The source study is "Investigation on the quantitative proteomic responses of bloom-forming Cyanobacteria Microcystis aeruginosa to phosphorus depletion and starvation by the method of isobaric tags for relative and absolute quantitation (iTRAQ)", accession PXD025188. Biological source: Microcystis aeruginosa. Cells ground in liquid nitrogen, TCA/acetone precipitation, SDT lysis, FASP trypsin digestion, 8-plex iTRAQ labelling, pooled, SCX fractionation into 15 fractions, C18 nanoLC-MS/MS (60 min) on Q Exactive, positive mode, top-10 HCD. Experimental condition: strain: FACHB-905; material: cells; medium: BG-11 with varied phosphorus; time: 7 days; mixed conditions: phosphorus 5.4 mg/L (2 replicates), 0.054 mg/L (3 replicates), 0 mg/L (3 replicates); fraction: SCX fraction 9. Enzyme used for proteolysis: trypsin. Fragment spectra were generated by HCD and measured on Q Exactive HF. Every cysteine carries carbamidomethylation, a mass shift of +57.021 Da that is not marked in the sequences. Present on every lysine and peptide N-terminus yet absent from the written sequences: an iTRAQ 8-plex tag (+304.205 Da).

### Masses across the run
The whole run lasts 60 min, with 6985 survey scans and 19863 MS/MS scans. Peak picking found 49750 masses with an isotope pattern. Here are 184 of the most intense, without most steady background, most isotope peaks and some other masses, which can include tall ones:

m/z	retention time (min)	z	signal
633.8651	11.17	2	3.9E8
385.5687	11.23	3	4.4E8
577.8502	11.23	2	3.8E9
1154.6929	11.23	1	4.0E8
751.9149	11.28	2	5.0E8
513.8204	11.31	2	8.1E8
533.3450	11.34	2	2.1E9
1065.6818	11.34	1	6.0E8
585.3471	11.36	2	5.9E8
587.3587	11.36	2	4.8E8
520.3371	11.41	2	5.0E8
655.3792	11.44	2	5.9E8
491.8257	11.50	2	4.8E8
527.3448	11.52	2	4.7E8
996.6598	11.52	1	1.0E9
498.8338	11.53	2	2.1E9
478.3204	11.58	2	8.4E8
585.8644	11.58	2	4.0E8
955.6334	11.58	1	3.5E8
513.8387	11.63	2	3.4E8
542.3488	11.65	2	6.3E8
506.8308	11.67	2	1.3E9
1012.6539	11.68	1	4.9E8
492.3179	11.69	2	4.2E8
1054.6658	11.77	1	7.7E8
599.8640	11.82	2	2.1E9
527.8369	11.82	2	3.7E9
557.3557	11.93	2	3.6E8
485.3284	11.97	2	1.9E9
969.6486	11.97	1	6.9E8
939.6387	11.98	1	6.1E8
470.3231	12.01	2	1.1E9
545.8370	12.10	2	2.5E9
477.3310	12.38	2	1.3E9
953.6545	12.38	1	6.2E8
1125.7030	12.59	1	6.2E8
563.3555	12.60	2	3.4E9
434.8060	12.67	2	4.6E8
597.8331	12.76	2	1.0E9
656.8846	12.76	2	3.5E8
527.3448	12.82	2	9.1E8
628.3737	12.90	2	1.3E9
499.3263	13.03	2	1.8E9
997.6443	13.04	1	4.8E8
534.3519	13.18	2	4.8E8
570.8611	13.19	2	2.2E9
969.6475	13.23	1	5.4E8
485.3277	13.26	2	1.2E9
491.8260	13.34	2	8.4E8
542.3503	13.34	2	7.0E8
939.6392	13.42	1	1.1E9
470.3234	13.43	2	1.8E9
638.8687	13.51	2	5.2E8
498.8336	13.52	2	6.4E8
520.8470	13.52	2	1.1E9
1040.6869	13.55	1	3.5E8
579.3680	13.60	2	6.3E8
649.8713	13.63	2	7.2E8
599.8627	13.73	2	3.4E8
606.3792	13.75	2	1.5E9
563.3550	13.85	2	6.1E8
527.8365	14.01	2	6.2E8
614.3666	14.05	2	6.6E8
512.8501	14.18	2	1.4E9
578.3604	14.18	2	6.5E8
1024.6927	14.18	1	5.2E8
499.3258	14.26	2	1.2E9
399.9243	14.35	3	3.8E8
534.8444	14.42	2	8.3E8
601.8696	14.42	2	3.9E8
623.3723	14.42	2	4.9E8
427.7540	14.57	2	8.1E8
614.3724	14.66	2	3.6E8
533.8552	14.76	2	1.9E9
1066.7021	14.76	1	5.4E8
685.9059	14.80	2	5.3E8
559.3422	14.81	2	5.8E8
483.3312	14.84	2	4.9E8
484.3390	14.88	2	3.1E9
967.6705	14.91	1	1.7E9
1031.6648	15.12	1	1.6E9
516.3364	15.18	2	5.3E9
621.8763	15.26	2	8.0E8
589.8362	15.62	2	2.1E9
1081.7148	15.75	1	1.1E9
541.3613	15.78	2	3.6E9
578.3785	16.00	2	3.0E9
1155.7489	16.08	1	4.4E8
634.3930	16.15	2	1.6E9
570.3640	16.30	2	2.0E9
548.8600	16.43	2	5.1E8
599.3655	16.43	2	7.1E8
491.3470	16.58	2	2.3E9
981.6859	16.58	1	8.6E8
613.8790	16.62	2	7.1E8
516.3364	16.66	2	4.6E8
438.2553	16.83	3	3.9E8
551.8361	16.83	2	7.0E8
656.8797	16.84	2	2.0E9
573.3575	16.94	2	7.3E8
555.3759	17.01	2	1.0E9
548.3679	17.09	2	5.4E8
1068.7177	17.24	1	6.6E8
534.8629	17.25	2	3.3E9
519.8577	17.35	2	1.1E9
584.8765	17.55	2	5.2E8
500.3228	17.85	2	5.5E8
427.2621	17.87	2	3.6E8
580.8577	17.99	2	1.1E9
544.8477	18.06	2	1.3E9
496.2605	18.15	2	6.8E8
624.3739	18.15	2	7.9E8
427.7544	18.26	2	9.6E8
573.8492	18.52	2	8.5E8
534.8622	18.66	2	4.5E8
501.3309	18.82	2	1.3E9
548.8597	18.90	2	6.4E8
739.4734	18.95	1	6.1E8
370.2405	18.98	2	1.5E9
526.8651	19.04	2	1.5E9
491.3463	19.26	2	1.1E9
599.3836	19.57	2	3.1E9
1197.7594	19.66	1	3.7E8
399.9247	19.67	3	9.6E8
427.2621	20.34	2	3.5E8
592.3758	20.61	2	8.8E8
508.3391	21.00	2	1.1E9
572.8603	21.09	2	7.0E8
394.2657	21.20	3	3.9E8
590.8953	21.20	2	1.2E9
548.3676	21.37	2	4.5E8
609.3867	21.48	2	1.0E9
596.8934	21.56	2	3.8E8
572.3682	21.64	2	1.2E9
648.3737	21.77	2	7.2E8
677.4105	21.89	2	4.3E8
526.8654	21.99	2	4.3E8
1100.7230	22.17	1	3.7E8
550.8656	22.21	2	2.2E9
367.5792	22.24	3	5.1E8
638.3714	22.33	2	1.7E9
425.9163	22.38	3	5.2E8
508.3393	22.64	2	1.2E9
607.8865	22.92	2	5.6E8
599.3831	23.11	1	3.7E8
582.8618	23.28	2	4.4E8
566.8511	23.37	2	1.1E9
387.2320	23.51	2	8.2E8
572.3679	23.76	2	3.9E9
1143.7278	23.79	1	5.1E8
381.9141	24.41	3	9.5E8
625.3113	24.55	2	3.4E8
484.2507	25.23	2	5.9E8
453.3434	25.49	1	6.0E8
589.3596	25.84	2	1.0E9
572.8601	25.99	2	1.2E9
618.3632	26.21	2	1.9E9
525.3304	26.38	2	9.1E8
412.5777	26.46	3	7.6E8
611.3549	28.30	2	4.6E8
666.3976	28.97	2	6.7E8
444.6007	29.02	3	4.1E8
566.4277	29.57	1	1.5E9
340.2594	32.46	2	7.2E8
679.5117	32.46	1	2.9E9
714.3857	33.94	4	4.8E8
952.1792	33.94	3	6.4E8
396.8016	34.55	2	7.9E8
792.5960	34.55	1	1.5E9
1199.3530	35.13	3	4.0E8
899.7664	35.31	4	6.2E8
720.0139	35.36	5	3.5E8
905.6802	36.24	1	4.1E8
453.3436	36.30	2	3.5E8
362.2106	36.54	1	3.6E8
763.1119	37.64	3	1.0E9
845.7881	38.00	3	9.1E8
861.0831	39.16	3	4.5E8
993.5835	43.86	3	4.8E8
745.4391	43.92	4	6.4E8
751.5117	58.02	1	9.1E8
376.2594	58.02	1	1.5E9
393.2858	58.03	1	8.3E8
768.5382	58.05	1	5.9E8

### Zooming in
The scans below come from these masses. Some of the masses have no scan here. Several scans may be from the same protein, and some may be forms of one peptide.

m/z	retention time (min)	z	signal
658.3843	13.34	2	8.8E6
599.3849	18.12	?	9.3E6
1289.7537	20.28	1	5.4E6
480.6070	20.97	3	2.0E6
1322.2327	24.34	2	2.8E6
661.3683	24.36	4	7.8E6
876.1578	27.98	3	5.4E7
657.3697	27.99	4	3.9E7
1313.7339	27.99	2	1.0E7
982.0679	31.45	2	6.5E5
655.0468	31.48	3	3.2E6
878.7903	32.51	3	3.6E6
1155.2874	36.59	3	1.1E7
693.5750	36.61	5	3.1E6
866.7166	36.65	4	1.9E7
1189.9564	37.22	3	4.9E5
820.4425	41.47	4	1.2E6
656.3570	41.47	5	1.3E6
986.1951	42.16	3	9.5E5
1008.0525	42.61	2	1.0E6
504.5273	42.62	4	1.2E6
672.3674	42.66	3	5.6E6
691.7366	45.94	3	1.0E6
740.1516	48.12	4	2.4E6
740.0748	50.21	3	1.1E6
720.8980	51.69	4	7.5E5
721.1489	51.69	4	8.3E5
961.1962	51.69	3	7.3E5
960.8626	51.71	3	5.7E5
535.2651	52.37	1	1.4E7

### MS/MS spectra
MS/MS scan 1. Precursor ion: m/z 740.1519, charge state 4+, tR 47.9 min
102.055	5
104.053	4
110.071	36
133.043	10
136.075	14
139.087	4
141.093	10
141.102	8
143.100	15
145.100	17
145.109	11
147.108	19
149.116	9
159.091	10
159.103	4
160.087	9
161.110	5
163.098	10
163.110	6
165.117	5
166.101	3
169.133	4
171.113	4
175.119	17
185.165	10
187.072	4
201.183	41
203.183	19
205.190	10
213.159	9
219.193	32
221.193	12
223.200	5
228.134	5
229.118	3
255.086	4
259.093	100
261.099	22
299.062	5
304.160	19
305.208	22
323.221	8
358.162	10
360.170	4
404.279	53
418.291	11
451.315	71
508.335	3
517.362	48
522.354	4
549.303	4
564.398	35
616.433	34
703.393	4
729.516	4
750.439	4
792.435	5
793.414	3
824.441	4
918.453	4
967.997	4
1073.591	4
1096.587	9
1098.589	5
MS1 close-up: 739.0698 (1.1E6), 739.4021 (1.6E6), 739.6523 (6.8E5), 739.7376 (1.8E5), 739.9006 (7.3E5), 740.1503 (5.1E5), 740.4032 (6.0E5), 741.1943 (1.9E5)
Explained peaks: {"y(1)": 451.32, "b(1)": 404.28, "b(2)": 517.36, "imm(H)": 110.07, "y(2)": 564.40, "b(3)": 616.43, "tag ion": 305.21, "imm(C(cam))": 133.04, "b(13)++": 918.45, "b(14)++": 968.00, "b(4)": 729.52}
Best hit: VIVLNDDFN[+0.9840]TFDHVANCLIK selected as M+1 - 0.40; alternatively VIVLNDDFNTFDHVANCLIK selected as M+2 - 0.30; alternatively VIVLN[+0.9840]DDFNTFDHVANCLIK selected as M+1 - 0.15; alternatively anything else - 0.15
The 1 Da shift has two readings: isotope or deamidation.

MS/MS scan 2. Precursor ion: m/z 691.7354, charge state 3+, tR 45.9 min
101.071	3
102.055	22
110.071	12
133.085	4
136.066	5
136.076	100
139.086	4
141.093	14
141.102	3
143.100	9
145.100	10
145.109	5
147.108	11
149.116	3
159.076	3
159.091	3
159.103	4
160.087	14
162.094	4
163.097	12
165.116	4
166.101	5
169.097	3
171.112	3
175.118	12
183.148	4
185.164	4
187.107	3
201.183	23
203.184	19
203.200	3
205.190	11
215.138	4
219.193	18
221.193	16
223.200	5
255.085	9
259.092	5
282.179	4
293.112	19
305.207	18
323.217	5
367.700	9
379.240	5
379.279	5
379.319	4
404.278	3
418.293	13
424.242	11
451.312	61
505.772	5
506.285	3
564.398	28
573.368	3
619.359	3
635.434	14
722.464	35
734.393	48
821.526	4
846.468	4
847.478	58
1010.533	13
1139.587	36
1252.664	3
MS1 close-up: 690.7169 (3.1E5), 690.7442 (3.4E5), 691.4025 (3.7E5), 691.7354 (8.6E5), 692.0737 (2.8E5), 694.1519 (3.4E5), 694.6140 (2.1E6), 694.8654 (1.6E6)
Explained peaks: {"imm(Y)": 136.08, "y(1)": 451.31, "b(6)": 847.48, "b(5)": 734.39, "b(8)": 1139.59, "y(4)": 722.46, "y(2)": 564.40, "imm(E)": 102.06, "internal-YE": 293.11, "y(3)": 635.43, "b(7)": 1010.53, "y(5)": 821.53, "b(9)": 1252.66, "b(3)": 506.29, "internal-VS-H2O": 169.10, "internal-VS": 187.11, "internal-SA": 159.08}
Best hit: GGSLDLYELVSAIK - 0.99

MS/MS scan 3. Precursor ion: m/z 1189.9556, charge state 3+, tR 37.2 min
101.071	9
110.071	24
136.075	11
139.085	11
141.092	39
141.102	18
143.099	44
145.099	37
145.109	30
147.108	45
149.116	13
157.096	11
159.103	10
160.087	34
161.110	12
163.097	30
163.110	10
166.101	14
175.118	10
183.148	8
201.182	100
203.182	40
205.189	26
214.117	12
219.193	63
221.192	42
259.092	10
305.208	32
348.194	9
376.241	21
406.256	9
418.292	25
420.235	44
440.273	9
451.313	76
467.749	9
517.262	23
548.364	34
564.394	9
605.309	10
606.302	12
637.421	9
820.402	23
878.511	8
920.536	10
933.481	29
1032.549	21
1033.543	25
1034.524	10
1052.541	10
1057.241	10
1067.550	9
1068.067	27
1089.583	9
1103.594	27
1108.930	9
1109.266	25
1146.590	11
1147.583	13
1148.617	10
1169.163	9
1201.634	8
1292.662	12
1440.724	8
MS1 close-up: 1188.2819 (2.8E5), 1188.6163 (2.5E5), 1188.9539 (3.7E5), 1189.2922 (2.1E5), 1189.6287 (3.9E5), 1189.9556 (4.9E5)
Explained peaks: {"y(1)": 451.31, "tag ion": 305.21, "imm(H)": 110.07, "b(7)-NH3": 1147.58, "b(8)": 1292.66, "b(7)-H2O": 1146.59, "y(2)": 564.39, "imm(Q)": 101.07, "b(1)": 406.26, "y(5)": 878.51, "y(8)": 1201.63}
Best hit: TETWQTIQFPSSESAIALAGHQ[+0.9840]EANLK selected as M+1 - 0.50; alternatively TETWQTIQFPSSESAIALAGHQEANLK selected as M+2 - 0.05; alternatively anything else - 0.45
The 1 Da shift has two readings: isotope or deamidation.

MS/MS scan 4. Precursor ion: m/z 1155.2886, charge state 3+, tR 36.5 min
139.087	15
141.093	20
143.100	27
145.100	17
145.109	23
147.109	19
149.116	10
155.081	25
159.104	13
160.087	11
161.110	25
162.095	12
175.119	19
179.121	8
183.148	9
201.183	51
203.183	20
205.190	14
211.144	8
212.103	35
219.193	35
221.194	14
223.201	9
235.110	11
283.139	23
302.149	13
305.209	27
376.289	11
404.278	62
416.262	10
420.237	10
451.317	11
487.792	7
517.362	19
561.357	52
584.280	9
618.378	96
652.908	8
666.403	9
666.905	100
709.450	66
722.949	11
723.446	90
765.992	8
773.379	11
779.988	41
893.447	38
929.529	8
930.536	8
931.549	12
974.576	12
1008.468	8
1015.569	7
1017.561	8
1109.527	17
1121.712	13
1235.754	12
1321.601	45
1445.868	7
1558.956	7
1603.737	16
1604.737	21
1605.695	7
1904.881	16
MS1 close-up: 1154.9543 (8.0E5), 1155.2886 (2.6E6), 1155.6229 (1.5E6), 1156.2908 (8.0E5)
Explained peaks: {"b(7)++": 666.91, "b(6)++": 618.38, "b(8)++": 723.45, "b(1)": 404.28, "b(5)++": 561.36, "y(11)": 1321.60, "b(9)++": 779.99, "y(7)": 893.45, "internal-NP": 212.10, "tag ion": 305.21, "internal-PG": 155.08, "internal-PNA": 283.14, "y(14) isotope": 1604.74, "y(1)": 175.12, "b(2)": 517.36, "y(9)": 1109.53, "y(17)": 1904.88, "y(14)": 1603.74, "internal-PGF": 302.15, "b(5)": 1121.71, "b(6)": 1235.75, "a(1)": 376.29, "y(3)": 416.26, "internal-PGFPNA": 584.28, "internal-PI-CO": 183.15, "internal-PI": 211.14, "y(8)": 1008.47, "b(9)": 1558.96, "b(8)": 1445.87}
Best hit: VLGKDNPIIPGFPNAPDTDYANEQLR selected as M+1 - 0.99

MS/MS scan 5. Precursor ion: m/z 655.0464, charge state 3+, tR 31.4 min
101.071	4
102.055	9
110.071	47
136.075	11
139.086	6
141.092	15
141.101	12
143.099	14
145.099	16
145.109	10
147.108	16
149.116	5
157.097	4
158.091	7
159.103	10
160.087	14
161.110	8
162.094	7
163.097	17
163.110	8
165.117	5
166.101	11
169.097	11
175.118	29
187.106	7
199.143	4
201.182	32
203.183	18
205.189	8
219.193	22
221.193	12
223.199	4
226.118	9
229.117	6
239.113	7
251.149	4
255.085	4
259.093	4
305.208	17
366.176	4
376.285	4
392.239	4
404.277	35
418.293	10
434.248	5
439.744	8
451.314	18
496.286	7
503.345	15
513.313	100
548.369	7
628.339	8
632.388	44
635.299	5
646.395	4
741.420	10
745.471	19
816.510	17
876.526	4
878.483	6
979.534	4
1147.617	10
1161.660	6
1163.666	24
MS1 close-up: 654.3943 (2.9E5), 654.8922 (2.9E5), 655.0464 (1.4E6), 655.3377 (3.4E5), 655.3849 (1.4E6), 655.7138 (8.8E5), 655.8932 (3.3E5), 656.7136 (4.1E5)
Explained peaks: {"b(1)": 404.28, "y(1)": 175.12, "b(4)": 745.47, "tag ion": 305.21, "b(5)": 816.51, "y(9)": 1147.62, "imm(E)": 102.06, "y(1)-NH3": 158.09, "a(1)": 376.29}
Best hit: VLIDADLIEEFLLR - 0.85; alternatively anything else - 0.15

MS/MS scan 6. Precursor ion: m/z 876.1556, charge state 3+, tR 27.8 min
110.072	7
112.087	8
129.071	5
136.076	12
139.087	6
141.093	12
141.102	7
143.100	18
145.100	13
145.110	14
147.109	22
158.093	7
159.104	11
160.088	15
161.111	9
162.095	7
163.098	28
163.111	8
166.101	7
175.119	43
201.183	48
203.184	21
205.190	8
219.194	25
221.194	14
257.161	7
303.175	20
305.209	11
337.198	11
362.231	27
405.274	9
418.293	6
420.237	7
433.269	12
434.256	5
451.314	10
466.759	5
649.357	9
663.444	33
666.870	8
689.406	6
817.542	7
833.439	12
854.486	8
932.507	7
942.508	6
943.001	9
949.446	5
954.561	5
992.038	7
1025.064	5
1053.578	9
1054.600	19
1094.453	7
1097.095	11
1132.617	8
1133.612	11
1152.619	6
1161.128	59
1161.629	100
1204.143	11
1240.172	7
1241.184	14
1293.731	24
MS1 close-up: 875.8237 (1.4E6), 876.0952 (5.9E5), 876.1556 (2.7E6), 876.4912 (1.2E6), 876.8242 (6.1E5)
Explained peaks: {"y(1)": 175.12, "b(1)": 362.23, "y(15)": 1293.73, "y(12)": 1054.60, "b(2)": 433.27, "b(7)": 833.44, "tag ion": 305.21, "y(24)++": 1097.10, "a(2)": 405.27, "b(18)++ isotope": 943.00, "y(23)++": 1053.58, "y(25)++": 1132.62, "imm(R-NH3)": 112.09, "b(11)++": 666.87, "y(1)-NH3": 158.09, "y(2)-NH3": 257.16, "b(8)": 932.51, "b(19)++": 992.04, "b(18)++": 942.51, "y(22)++": 1025.06}
Best hit: GASGGAQVIMRPAAPGTGVIAGGAVR selected as M+1 - 0.90

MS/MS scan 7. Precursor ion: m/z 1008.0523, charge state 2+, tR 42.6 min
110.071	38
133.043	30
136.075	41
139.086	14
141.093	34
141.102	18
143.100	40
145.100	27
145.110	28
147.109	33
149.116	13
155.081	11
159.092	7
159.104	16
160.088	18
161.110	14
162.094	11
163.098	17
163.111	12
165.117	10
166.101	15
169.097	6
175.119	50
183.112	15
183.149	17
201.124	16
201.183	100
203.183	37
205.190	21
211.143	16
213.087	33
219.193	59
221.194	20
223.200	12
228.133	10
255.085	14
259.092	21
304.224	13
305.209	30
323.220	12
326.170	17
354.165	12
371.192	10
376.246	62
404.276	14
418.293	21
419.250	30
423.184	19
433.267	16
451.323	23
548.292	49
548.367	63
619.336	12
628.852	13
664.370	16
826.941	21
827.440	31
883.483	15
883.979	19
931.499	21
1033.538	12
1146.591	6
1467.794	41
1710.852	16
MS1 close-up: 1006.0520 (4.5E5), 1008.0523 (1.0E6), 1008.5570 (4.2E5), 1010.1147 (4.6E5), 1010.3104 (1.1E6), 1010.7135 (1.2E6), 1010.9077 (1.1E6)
Explained peaks: {"b(1)": 376.25, "y(1)": 175.12, "b(3)": 548.29, "y(13)": 1467.79, "imm(H)": 110.07, "tag ion": 305.21, "b(2)": 433.27, "b(4)": 619.34}
Best hit: AGN[+0.9840]ASLEELVMALHVR - 0.30; alternatively anything else - 0.70

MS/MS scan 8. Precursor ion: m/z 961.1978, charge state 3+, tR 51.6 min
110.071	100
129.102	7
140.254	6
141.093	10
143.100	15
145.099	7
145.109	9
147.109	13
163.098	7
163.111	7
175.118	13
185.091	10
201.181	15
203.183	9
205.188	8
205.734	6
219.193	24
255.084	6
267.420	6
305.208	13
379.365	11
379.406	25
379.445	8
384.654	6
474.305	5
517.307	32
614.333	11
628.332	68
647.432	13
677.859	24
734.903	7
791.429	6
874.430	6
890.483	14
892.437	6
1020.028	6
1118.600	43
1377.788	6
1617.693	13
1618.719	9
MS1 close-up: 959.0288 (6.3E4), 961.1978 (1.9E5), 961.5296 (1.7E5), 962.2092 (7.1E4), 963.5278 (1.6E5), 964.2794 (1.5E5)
Explained peaks: {"imm(H)": 110.07, "b(8)++": 628.33, "b(7)": 1118.60, "y(5)": 517.31, "b(9)++": 677.86, "b(5)": 890.48, "y(1)": 175.12, "y(6)-NH3": 614.33, "y(8)": 874.43}
Best hit: NQTLEVEHVIIALLEQN[+0.9840]NGLATR selected as M+1 - 0.20; alternatively NQTLEVEHVIIALLEQ[+0.9840]NNGLATR selected as M+1 - 0.10; alternatively anything else - 0.70

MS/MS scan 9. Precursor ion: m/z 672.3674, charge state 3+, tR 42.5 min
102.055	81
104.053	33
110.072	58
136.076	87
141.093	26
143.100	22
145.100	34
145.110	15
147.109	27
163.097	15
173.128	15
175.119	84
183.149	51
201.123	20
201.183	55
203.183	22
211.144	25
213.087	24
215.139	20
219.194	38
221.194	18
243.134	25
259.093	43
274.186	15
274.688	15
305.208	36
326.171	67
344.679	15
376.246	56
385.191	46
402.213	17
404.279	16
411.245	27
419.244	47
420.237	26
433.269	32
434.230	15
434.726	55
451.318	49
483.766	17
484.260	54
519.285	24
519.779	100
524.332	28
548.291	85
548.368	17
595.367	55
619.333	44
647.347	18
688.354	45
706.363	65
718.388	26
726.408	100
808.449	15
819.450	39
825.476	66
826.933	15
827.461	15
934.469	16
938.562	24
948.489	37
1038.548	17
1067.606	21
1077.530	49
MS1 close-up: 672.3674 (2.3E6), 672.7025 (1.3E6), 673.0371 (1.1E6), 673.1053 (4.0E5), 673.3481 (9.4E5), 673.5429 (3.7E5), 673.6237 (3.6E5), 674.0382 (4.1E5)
Explained peaks: {"y(6)": 726.41, "b(3)": 548.29, "y(1)": 175.12, "imm(E)": 102.06, "y(7)": 825.48, "b(5)": 706.36, "imm(H)": 110.07, "b(1)": 376.25, "y(5)": 595.37, "b(8)": 1077.53, "b(5)-H2O": 688.35, "b(4)": 619.33, "internal-EE": 259.09, "b(6)": 819.45, "b(7)": 948.49, "imm(M)": 104.05, "b(2)": 433.27, "y(4)": 524.33, "y(3)": 411.25, "internal-LE": 243.13, "y(8)": 938.56, "y(9)": 1067.61, "internal-SL": 201.12, "internal-LE-CO": 215.14, "y(2)": 274.19, "internal-SL-CO": 173.13, "y(7)-NH3": 808.45}
Best hit: AGN[+0.9840]ASLEELVMALHVR - 0.99

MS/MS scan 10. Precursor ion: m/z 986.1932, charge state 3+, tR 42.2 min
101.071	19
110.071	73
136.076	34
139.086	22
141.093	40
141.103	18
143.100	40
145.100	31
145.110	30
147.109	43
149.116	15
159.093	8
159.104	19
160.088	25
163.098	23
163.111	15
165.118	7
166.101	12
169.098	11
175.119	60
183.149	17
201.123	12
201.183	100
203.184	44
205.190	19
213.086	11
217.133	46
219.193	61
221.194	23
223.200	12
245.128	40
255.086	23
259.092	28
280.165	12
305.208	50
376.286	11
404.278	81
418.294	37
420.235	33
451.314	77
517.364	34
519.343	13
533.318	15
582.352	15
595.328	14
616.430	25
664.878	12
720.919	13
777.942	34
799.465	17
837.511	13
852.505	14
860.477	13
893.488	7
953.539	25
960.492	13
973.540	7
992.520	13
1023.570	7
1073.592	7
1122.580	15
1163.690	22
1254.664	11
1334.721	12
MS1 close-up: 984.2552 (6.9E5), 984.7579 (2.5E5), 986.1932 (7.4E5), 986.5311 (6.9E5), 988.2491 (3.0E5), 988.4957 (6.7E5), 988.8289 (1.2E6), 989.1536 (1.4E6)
Explained peaks: {"b(1)": 404.28, "y(1)": 451.31, "imm(H)": 110.07, "tag ion": 305.21, "b(2)": 517.36, "b(3)": 616.43, "y(4)": 837.51, "b(9)": 1334.72, "a(1)": 376.29, "y(6)": 1023.57}
Best hit: VIVLNDDFNTFDHVAN[+0.9840]CLIK - 0.55; alternatively anything else - 0.45

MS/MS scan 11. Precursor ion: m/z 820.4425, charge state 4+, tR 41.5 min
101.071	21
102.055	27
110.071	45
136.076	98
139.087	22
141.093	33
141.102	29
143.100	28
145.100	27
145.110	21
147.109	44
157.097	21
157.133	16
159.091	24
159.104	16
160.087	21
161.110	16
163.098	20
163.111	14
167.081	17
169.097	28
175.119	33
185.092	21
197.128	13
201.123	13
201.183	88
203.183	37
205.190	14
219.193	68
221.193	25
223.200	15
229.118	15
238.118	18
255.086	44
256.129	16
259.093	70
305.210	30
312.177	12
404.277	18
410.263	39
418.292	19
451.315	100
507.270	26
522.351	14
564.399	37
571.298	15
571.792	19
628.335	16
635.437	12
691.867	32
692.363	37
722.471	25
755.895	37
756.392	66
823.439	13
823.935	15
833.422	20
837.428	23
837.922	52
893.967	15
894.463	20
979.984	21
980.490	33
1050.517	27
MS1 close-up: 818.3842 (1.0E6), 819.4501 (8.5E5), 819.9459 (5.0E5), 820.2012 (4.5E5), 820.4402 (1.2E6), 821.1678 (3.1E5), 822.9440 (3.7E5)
Explained peaks: {"y(1)": 451.32, "imm(Y)": 136.08, "b(11)++": 756.39, "b(12)++": 837.92, "imm(H)": 110.07, "y(5)++": 410.26, "y(2)": 564.40, "b(10)++": 692.36, "b(15)++": 980.49, "tag ion": 305.21, "imm(E)": 102.06, "b(17)-H2O++": 1050.52, "b(2)": 507.27, "y(4)": 722.47, "imm(Q)": 101.07, "b(13)++": 894.46, "b(8)++": 571.79, "internal-PSA-H2O": 238.12, "b(9)++": 628.34, "internal-PSA": 256.13, "y(3)": 635.44}
Best hit: SN[+0.9840]AEIANHLQQYLGDASVELPSALK selected as M+1 - 0.75; alternatively SNAEIAN[+0.9840]HLQQYLGDASVELPSALK selected as M+1 - 0.10; alternatively anything else - 0.15

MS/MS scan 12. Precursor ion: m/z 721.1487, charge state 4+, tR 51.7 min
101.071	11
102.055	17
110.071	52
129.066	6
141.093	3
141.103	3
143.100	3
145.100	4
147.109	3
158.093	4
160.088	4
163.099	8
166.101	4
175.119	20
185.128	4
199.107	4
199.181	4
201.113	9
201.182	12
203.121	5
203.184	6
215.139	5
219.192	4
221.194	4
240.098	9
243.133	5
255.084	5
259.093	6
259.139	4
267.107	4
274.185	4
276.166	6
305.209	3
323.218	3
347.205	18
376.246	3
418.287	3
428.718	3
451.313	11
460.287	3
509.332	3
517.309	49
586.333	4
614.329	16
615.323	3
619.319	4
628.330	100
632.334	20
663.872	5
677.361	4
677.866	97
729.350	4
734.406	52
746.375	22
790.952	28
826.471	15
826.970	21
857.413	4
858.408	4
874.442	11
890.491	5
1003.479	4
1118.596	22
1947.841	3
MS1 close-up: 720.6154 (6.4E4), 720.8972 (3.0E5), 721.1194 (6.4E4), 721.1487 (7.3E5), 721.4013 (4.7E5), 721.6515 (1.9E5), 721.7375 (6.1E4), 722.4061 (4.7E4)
Explained peaks: {"b(8)++": 628.33, "b(9)++": 677.87, "b(10)++": 734.41, "imm(H)": 110.07, "y(5)": 517.31, "b(11)++": 790.95, "b(7)": 1118.60, "y(7)": 746.38, "b(12)++ isotope": 826.97, "y(1)": 175.12, "y(6)": 632.33, "y(3)": 347.21, "imm(E)": 102.06, "y(6)-H2O": 614.33, "b(12)++": 826.47, "y(8)": 874.44, "imm(Q)": 101.07, "y(2)": 276.17, "internal-LE": 243.13, "internal-TL": 215.14, "b(5)": 890.49, "y(1)-NH3": 158.09, "y(7)-NH3": 729.35, "internal-IA": 185.13, "b(8)-H2O++": 619.32, "y(8)-NH3": 857.41, "y(2)-NH3": 259.14, "internal-EH": 267.11, "y(9)": 1003.48, "y(11)++": 615.32, "y(8)-H2O++": 428.72, "y(4)": 460.29}
Best hit: NQTLEVEHVIIALLEQNN[+0.9840]GLATR selected as M+1 - 0.90

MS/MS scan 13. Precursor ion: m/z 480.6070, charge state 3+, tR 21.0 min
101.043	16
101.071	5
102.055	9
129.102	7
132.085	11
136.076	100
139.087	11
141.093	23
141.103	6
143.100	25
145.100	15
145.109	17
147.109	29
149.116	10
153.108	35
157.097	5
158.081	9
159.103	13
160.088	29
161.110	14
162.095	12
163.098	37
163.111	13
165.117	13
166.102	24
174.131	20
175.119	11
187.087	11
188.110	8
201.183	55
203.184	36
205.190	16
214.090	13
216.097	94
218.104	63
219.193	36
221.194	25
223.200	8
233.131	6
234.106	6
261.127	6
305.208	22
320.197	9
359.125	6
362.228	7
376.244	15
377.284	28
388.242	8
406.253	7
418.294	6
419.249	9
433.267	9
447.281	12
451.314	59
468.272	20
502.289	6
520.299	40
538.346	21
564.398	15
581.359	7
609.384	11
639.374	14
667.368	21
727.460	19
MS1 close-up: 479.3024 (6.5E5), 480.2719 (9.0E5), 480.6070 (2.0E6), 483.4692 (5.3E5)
Explained peaks: {"imm(Y)": 136.08, "y(1)": 451.31, "b(2)": 520.30, "tag ion": 305.21, "y(2)": 538.35, "b(3)": 667.37, "a(3)": 639.37, "y(3)": 609.38, "b(1)": 406.25, "b(2)-H2O": 502.29}
Best hit: TNFYASK selected as M+1 - 0.99

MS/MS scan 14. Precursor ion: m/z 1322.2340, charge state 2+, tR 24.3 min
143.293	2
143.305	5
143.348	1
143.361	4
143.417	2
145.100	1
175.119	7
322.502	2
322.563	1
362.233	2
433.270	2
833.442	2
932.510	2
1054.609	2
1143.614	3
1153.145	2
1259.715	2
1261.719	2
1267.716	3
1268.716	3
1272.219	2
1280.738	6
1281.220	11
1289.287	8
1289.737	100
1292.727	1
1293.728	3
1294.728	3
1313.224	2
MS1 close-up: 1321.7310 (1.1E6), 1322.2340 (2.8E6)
Explained peaks: {"y(1)": 175.12, "y(15) isotope": 1294.73, "y(15)": 1293.73, "b(7)": 833.44, "b(8)": 932.51, "b(1)": 362.23, "y(12)": 1054.61, "b(2)": 433.27}
Best hit: GASGGAQVIM[+15.9949]RPAAPGTGVIAGGAVR selected as M+2 - 0.90

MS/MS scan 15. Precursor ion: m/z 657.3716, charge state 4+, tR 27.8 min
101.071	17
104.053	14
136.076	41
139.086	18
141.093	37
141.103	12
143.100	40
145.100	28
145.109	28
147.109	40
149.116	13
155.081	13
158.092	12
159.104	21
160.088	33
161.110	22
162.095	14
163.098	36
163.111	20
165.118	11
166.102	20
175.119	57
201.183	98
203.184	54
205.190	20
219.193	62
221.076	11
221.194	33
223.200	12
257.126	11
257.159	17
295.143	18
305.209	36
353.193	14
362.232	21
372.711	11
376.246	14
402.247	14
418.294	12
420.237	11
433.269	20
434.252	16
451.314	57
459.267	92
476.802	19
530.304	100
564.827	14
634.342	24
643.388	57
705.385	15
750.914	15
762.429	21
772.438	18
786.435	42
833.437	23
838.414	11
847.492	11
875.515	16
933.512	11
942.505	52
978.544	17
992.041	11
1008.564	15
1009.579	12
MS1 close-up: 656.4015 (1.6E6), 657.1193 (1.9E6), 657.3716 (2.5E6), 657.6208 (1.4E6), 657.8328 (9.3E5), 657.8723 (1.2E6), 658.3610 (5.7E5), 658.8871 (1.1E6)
Explained peaks: {"y(6)": 530.30, "y(5)": 459.27, "y(1)": 175.12, "y(7)": 643.39, "b(18)++": 942.51, "b(14)++": 786.44, "b(5)": 634.34, "b(7)": 833.44, "b(1)": 362.23, "b(2)": 433.27, "imm(Q)": 101.07, "y(2)-NH3": 257.16, "b(6)": 705.39, "b(13)++": 750.91, "imm(M)": 104.05, "y(4)": 402.25, "y(1)-NH3": 158.09, "b(18)-H2O++": 933.51, "y(18)++": 847.49, "b(19)++": 992.04, "internal-GAQ": 257.13}
Best hit: GASGGAQVIMRPAAPGTGVIAGGAVR selected as M+1 - 0.99

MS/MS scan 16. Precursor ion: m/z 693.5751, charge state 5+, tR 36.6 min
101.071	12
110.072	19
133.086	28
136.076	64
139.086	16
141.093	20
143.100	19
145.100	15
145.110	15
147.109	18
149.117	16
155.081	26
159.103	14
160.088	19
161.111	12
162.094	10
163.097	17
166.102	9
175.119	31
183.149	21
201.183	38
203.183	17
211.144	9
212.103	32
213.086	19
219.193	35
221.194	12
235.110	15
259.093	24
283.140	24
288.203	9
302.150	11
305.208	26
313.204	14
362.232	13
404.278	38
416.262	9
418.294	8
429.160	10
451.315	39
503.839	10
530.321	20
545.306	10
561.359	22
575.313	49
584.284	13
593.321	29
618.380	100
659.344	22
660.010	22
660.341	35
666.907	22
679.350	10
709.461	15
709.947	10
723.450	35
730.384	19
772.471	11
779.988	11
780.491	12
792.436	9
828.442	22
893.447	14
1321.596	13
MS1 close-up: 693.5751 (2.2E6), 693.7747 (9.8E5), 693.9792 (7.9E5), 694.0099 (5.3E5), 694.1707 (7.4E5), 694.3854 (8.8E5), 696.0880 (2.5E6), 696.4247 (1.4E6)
Explained peaks: {"b(6)++": 618.38, "imm(Y)": 136.08, "b(1)": 404.28, "b(8)++": 723.45, "y(1)": 175.12, "internal-PNA": 283.14, "b(7)++": 666.91, "b(5)++": 561.36, "y(5)": 659.34, "y(6)": 730.38, "y(7)": 893.45, "internal-PGFPNA": 584.28, "y(11)": 1321.60, "imm(Q)": 101.07, "b(9)++ isotope": 780.49, "internal-PGF": 302.15, "b(9)++": 779.99, "internal-PDTD": 429.16, "y(4)": 545.31, "y(3)": 416.26, "y(2)": 288.20}
Best hit: VLGKDNPIIPGFPNAPDTDYANEQLR selected as M+1 - 0.85; alternatively VLGKDNPIIPGFPN[+0.9840]APDTDYANEQLR - 0.10
The 1 Da shift has two readings: isotope or deamidation.

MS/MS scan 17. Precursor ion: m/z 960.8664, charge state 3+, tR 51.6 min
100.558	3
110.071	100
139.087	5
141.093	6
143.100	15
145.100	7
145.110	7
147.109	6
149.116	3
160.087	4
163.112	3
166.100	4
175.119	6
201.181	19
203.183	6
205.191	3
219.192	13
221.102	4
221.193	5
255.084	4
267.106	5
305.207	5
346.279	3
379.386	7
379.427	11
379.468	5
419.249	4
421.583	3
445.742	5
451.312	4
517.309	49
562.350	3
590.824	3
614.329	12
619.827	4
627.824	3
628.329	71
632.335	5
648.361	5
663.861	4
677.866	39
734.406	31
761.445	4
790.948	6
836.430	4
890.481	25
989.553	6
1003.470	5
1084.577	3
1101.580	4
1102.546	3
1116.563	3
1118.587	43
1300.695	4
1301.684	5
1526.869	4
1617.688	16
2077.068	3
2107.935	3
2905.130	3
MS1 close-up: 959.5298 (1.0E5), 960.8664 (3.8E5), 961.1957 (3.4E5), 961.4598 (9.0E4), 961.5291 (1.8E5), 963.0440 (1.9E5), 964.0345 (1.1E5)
Explained peaks: {"imm(H)": 110.07, "b(8)++": 628.33, "y(5)": 517.31, "b(7)": 1118.59, "b(9)++": 677.87, "b(10)++": 734.41, "b(5)": 890.48, "y(6)-H2O": 614.33, "b(6)": 989.55, "y(1)": 175.12, "b(11)++": 790.95, "internal-EH": 267.11, "y(9)": 1003.47, "b(3)": 648.36, "y(6)": 632.34, "y(14)": 1526.87, "y(12)": 1300.70, "b(1)": 419.25, "b(7)-NH3": 1101.58, "b(4)": 761.45, "y(10)": 1116.56}
Best hit: NQTLEVEHVIIALLEQNN[+0.9840]GLATR - 0.99

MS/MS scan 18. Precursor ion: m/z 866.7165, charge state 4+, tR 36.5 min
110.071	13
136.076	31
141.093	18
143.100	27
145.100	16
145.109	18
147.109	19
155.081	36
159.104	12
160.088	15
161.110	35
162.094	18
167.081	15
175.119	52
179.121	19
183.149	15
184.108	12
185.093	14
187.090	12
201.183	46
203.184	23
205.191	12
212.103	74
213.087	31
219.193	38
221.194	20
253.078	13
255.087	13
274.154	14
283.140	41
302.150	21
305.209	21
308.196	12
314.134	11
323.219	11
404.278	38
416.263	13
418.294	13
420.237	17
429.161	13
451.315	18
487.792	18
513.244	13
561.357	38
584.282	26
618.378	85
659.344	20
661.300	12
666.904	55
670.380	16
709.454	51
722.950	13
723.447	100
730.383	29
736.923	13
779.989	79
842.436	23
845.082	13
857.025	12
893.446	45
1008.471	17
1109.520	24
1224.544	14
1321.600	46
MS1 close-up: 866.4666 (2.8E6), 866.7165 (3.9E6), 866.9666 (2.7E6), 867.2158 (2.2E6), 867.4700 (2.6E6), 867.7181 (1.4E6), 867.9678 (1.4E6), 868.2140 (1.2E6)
Explained peaks: {"b(8)++": 723.45, "b(6)++": 618.38, "b(9)++": 779.99, "internal-NP": 212.10, "b(7)++": 666.90, "y(1)": 175.12, "y(11)": 1321.60, "y(7)": 893.45, "internal-PNA": 283.14, "b(1)": 404.28, "b(5)++": 561.36, "internal-PG": 155.08, "internal-PD": 213.09, "imm(Y)": 136.08, "y(6)": 730.38, "internal-PGFPNA": 584.28, "y(9)": 1109.52, "tag ion": 305.21, "internal-PGF": 302.15, "y(5)": 659.34, "y(8)": 1008.47, "y(10)": 1224.54, "internal-PD-CO": 185.09, "internal-PGFPN": 513.24, "internal-PDTD": 429.16, "y(3)": 416.26, "y(11)++": 661.30, "internal-NP-CO": 184.11, "b(11)++": 857.03, "internal-PDT": 314.13}
Best hit: VLGKDNPIIPGFPNAPDTDYANEQLR selected as M+1 - 0.90; alternatively VLGKDNPIIPGFPN[+0.9840]APDTDYANEQLR - 0.10
The 1 Da shift has two readings: isotope or deamidation.

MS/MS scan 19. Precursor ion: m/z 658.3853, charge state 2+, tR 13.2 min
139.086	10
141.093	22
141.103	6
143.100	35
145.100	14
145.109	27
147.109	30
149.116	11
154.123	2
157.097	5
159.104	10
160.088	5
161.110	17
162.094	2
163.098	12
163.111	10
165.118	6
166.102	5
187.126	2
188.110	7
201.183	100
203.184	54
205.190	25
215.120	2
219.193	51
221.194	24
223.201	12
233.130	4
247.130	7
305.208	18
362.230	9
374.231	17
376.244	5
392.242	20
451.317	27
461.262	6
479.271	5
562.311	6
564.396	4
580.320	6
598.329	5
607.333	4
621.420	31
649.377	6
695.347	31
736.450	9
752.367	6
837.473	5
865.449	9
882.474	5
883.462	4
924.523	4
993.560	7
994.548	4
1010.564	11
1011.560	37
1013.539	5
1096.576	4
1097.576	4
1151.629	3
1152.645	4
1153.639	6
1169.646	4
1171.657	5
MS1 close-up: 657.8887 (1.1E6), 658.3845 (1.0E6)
Explained peaks: {"b(4)": 695.35, "y(3)": 621.42, "y(1)": 451.32, "b(1)": 392.24, "tag ion": 305.21, "b(6)": 865.45, "y(4)": 736.45, "b(3)": 580.32, "prec-H2O++": 649.38, "b(3)-H2O": 562.31, "b(2)-H2O": 461.26, "b(5)": 752.37, "b(2)": 479.27, "y(6)": 924.52, "y(2)": 564.40}
Best hit: SSTN[+0.9840]GLK - 0.99

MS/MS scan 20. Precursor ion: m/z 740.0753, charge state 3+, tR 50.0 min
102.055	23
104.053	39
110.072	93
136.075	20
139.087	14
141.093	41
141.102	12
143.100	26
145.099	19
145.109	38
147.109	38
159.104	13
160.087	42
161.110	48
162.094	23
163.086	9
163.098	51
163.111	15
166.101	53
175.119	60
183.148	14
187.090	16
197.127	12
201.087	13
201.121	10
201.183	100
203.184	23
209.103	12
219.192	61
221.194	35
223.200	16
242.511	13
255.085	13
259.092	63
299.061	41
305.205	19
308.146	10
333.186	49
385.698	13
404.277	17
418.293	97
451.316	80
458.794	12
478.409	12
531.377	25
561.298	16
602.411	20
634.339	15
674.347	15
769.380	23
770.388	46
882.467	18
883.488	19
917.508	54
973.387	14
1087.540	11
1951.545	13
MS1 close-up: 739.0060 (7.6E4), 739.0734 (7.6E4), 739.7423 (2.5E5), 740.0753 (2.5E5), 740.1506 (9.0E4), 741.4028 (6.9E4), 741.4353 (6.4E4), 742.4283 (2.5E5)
Explained peaks: {"b(1)": 418.29, "imm(H)": 110.07, "y(1)": 175.12, "b(6)": 917.51, "y(3)": 333.19, "y(7) isotope": 770.39, "imm(M)": 104.05, "b(2)": 531.38, "imm(E)": 102.06, "y(7)": 769.38, "b(3)": 602.41, "y(8)": 882.47, "y(5)": 561.30}
Best hit: LIAEADIMTAIHALDTGR selected as M+3 - 0.99

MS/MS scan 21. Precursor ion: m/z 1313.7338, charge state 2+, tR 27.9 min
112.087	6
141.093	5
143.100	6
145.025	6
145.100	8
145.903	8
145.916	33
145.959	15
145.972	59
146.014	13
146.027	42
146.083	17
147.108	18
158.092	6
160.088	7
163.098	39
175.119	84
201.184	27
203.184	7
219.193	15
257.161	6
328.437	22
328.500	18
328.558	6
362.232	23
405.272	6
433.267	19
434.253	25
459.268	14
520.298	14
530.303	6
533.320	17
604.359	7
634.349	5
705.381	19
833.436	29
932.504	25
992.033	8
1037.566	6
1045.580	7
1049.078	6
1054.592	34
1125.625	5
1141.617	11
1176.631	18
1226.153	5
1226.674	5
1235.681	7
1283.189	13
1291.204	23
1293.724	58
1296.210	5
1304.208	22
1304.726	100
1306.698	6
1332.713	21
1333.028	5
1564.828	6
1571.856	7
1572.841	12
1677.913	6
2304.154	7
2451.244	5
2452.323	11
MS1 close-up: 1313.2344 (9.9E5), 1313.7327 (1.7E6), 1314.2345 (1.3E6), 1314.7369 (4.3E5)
Explained peaks: {"prec-NH3++": 1304.73, "y(1)": 175.12, "y(15)": 1293.72, "y(12)": 1054.59, "b(7)": 833.44, "b(8)": 932.50, "b(1)": 362.23, "prec-H2O++": 1304.21, "b(11)": 1332.71, "b(6)": 705.38, "b(2)": 433.27, "b(10)": 1176.63, "b(3)": 520.30, "y(5)": 459.27, "b(19)++": 992.03, "b(9)": 1045.58, "b(14)": 1571.86, "y(2)-NH3": 257.16, "imm(R-NH3)": 112.09, "y(12)-NH3": 1037.57, "y(6)": 530.30, "a(2)": 405.27, "y(1)-NH3": 158.09, "y(13)": 1125.63, "b(5)": 634.35, "b(25)++": 1226.15}
Best hit: GASGGAQVIMRPAAPGTGVIAGGAVR selected as M+1 - 0.99

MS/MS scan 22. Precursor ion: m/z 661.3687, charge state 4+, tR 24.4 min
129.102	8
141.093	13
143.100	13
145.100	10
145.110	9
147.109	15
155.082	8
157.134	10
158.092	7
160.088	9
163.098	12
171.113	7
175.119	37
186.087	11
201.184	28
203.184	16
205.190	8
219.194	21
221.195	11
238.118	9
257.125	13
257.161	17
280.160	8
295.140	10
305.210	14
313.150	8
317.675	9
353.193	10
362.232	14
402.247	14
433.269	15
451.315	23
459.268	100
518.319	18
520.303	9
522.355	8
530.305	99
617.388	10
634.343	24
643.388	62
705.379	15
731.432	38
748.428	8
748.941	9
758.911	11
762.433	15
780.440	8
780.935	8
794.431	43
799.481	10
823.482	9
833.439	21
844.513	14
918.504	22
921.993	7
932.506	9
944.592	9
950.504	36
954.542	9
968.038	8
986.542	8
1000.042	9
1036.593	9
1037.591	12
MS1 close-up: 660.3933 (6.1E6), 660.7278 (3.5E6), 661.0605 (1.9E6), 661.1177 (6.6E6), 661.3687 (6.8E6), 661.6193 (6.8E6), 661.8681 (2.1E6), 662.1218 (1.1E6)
Explained peaks: {"y(5)": 459.27, "y(6)": 530.31, "y(7)": 643.39, "b(14)++": 794.43, "y(1)": 175.12, "b(18)++": 950.50, "b(5)": 634.34, "b(7)": 833.44, "y(2)-NH3": 257.16, "b(2)": 433.27, "b(6)": 705.38, "tag ion": 305.21, "y(4)": 402.25, "b(1)": 362.23, "internal-GAQ": 257.13, "y(12)-NH3": 1037.59, "b(13)++": 758.91, "internal-GGA": 186.09, "y(9)": 799.48, "b(3)": 520.30, "y(12)-H2O": 1036.59, "b(19)++": 1000.04, "b(8)": 932.51, "internal-PG": 155.08, "internal-PGTG": 313.15, "y(1)-NH3": 158.09, "internal-AV": 171.11, "b(17)++": 921.99}
Best hit: GASGGAQVIM[+15.9949]RPAAPGTGVIAGGAVR selected as M+1 - 0.99

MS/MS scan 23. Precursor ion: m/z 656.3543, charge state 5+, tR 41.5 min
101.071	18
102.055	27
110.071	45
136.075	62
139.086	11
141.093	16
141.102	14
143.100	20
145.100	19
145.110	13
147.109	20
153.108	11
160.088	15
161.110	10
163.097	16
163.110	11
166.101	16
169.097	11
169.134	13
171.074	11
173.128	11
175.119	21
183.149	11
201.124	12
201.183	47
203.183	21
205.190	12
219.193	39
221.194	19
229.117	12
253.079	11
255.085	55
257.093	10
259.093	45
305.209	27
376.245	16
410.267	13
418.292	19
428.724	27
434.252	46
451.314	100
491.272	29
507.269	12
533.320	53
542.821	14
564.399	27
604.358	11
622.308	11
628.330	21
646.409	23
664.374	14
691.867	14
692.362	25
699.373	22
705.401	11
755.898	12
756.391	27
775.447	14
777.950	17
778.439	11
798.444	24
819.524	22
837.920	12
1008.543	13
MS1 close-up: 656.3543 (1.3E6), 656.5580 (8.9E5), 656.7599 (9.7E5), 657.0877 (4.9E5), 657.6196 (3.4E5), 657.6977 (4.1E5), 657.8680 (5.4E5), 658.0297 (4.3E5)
Explained peaks: {"y(1)": 451.31, "imm(Y)": 136.08, "imm(H)": 110.07, "tag ion": 305.21, "imm(E)": 102.06, "y(2)": 564.40, "b(11)++": 756.39, "b(10)++": 692.36, "y(5)": 819.52, "b(9)++": 628.33, "imm(Q)": 101.07, "y(5)++": 410.27, "b(12)++": 837.92, "b(2)": 507.27}
Best hit: SN[+0.9840]AEIANHLQQYLGDASVELPSALK - 0.65; alternatively SNAEIAN[+0.9840]HLQQYLGDASVELPSALK - 0.05; alternatively anything else - 0.30
Localization is not certain.

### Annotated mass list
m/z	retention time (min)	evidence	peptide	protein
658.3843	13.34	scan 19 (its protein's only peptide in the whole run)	SSTN[+0.9840]GLK	hisH (rests on one peptide)
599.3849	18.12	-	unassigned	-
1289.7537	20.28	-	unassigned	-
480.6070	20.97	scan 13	TNFYASK selected as M+1	speA
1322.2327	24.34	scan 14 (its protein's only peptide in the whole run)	GASGGAQVIM[+15.9949]RPAAPGTGVIAGGAVR selected as M+2	rpsE (rests on one peptide)
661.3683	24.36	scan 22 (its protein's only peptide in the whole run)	GASGGAQVIM[+15.9949]RPAAPGTGVIAGGAVR selected as M+1	rpsE (rests on one peptide)
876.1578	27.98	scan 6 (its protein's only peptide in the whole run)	GASGGAQVIMRPAAPGTGVIAGGAVR selected as M+1	rpsE (rests on one peptide)
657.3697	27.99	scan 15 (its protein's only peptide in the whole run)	GASGGAQVIMRPAAPGTGVIAGGAVR selected as M+1	rpsE (rests on one peptide)
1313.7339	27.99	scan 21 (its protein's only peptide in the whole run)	GASGGAQVIMRPAAPGTGVIAGGAVR selected as M+1	rpsE (rests on one peptide)
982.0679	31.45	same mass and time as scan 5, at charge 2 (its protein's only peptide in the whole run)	VLIDADLIEEFLLR	Uncharacterized protein (B0JMN8) (rests on one peptide)
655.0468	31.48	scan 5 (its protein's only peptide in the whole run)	VLIDADLIEEFLLR	Uncharacterized protein (B0JMN8) (rests on one peptide)
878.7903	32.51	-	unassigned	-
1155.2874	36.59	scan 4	VLGKDNPIIPGFPNAPDTDYANEQLR selected as M+1	putA
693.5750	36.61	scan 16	VLGKDNPIIPGFPNAPDTDYANEQLR selected as M+1	putA
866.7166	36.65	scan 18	VLGKDNPIIPGFPNAPDTDYANEQLR selected as M+1	putA
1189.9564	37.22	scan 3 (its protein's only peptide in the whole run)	TETWQTIQFPSSESAIALAGHQ[+0.9840]EANLK selected as M+1 (uncertain)	PhoH-like protein (B0JSJ7), if the peptide is right (rests on one peptide)
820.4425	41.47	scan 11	SN[+0.9840]AEIANHLQQYLGDASVELPSALK selected as M+1 (uncertain)	putA
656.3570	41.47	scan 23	SN[+0.9840]AEIANHLQQYLGDASVELPSALK (uncertain)	putA, if the peptide is right
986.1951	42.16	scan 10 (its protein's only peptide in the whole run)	VIVLNDDFNTFDHVAN[+0.9840]CLIK (uncertain)	clpS, if the peptide is right (rests on one peptide)
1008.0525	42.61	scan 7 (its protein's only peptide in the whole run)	AGN[+0.9840]ASLEELVMALHVR (only a guess)	leuA, if the peptide is right (rests on one peptide)
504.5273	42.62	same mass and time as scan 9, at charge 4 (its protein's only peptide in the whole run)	AGN[+0.9840]ASLEELVMALHVR	leuA (rests on one peptide)
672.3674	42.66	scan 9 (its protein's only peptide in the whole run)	AGN[+0.9840]ASLEELVMALHVR	leuA (rests on one peptide)
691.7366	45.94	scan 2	GGSLDLYELVSAIK	speA
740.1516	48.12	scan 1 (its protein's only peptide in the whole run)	VIVLNDDFN[+0.9840]TFDHVANCLIK selected as M+1 (uncertain)	clpS (rests on one peptide)
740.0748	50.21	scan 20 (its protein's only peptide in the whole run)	LIAEADIMTAIHALDTGR selected as M+3	PhoH-like protein (B0JSJ7) (rests on one peptide)
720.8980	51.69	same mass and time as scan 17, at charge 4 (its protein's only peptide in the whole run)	NQTLEVEHVIIALLEQNN[+0.9840]GLATR	clpB (rests on one peptide)
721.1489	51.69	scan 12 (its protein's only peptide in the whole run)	NQTLEVEHVIIALLEQNN[+0.9840]GLATR selected as M+1	clpB (rests on one peptide)
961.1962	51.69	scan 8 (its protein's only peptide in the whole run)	NQTLEVEHVIIALLEQN[+0.9840]NGLATR selected as M+1 (only a guess)	clpB, if the peptide is right (rests on one peptide)
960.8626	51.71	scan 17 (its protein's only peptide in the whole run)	NQTLEVEHVIIALLEQNN[+0.9840]GLATR	clpB (rests on one peptide)
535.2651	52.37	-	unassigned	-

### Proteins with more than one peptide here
- Scans 2 and 13: 2 peptides of Biosynthetic arginine decarboxylase (speA, B0JUQ5). These scans cover residues 72-85 and 337-343 of its 679 residues.
- Scans 4, 11, 16 and 18: 2 peptides of L-glutamate gamma-semialdehyde dehydrogenase (putA, B0JY14). These scans cover residues 72-96 and 458-483 of its 989 residues. Scan 23 may belong here too.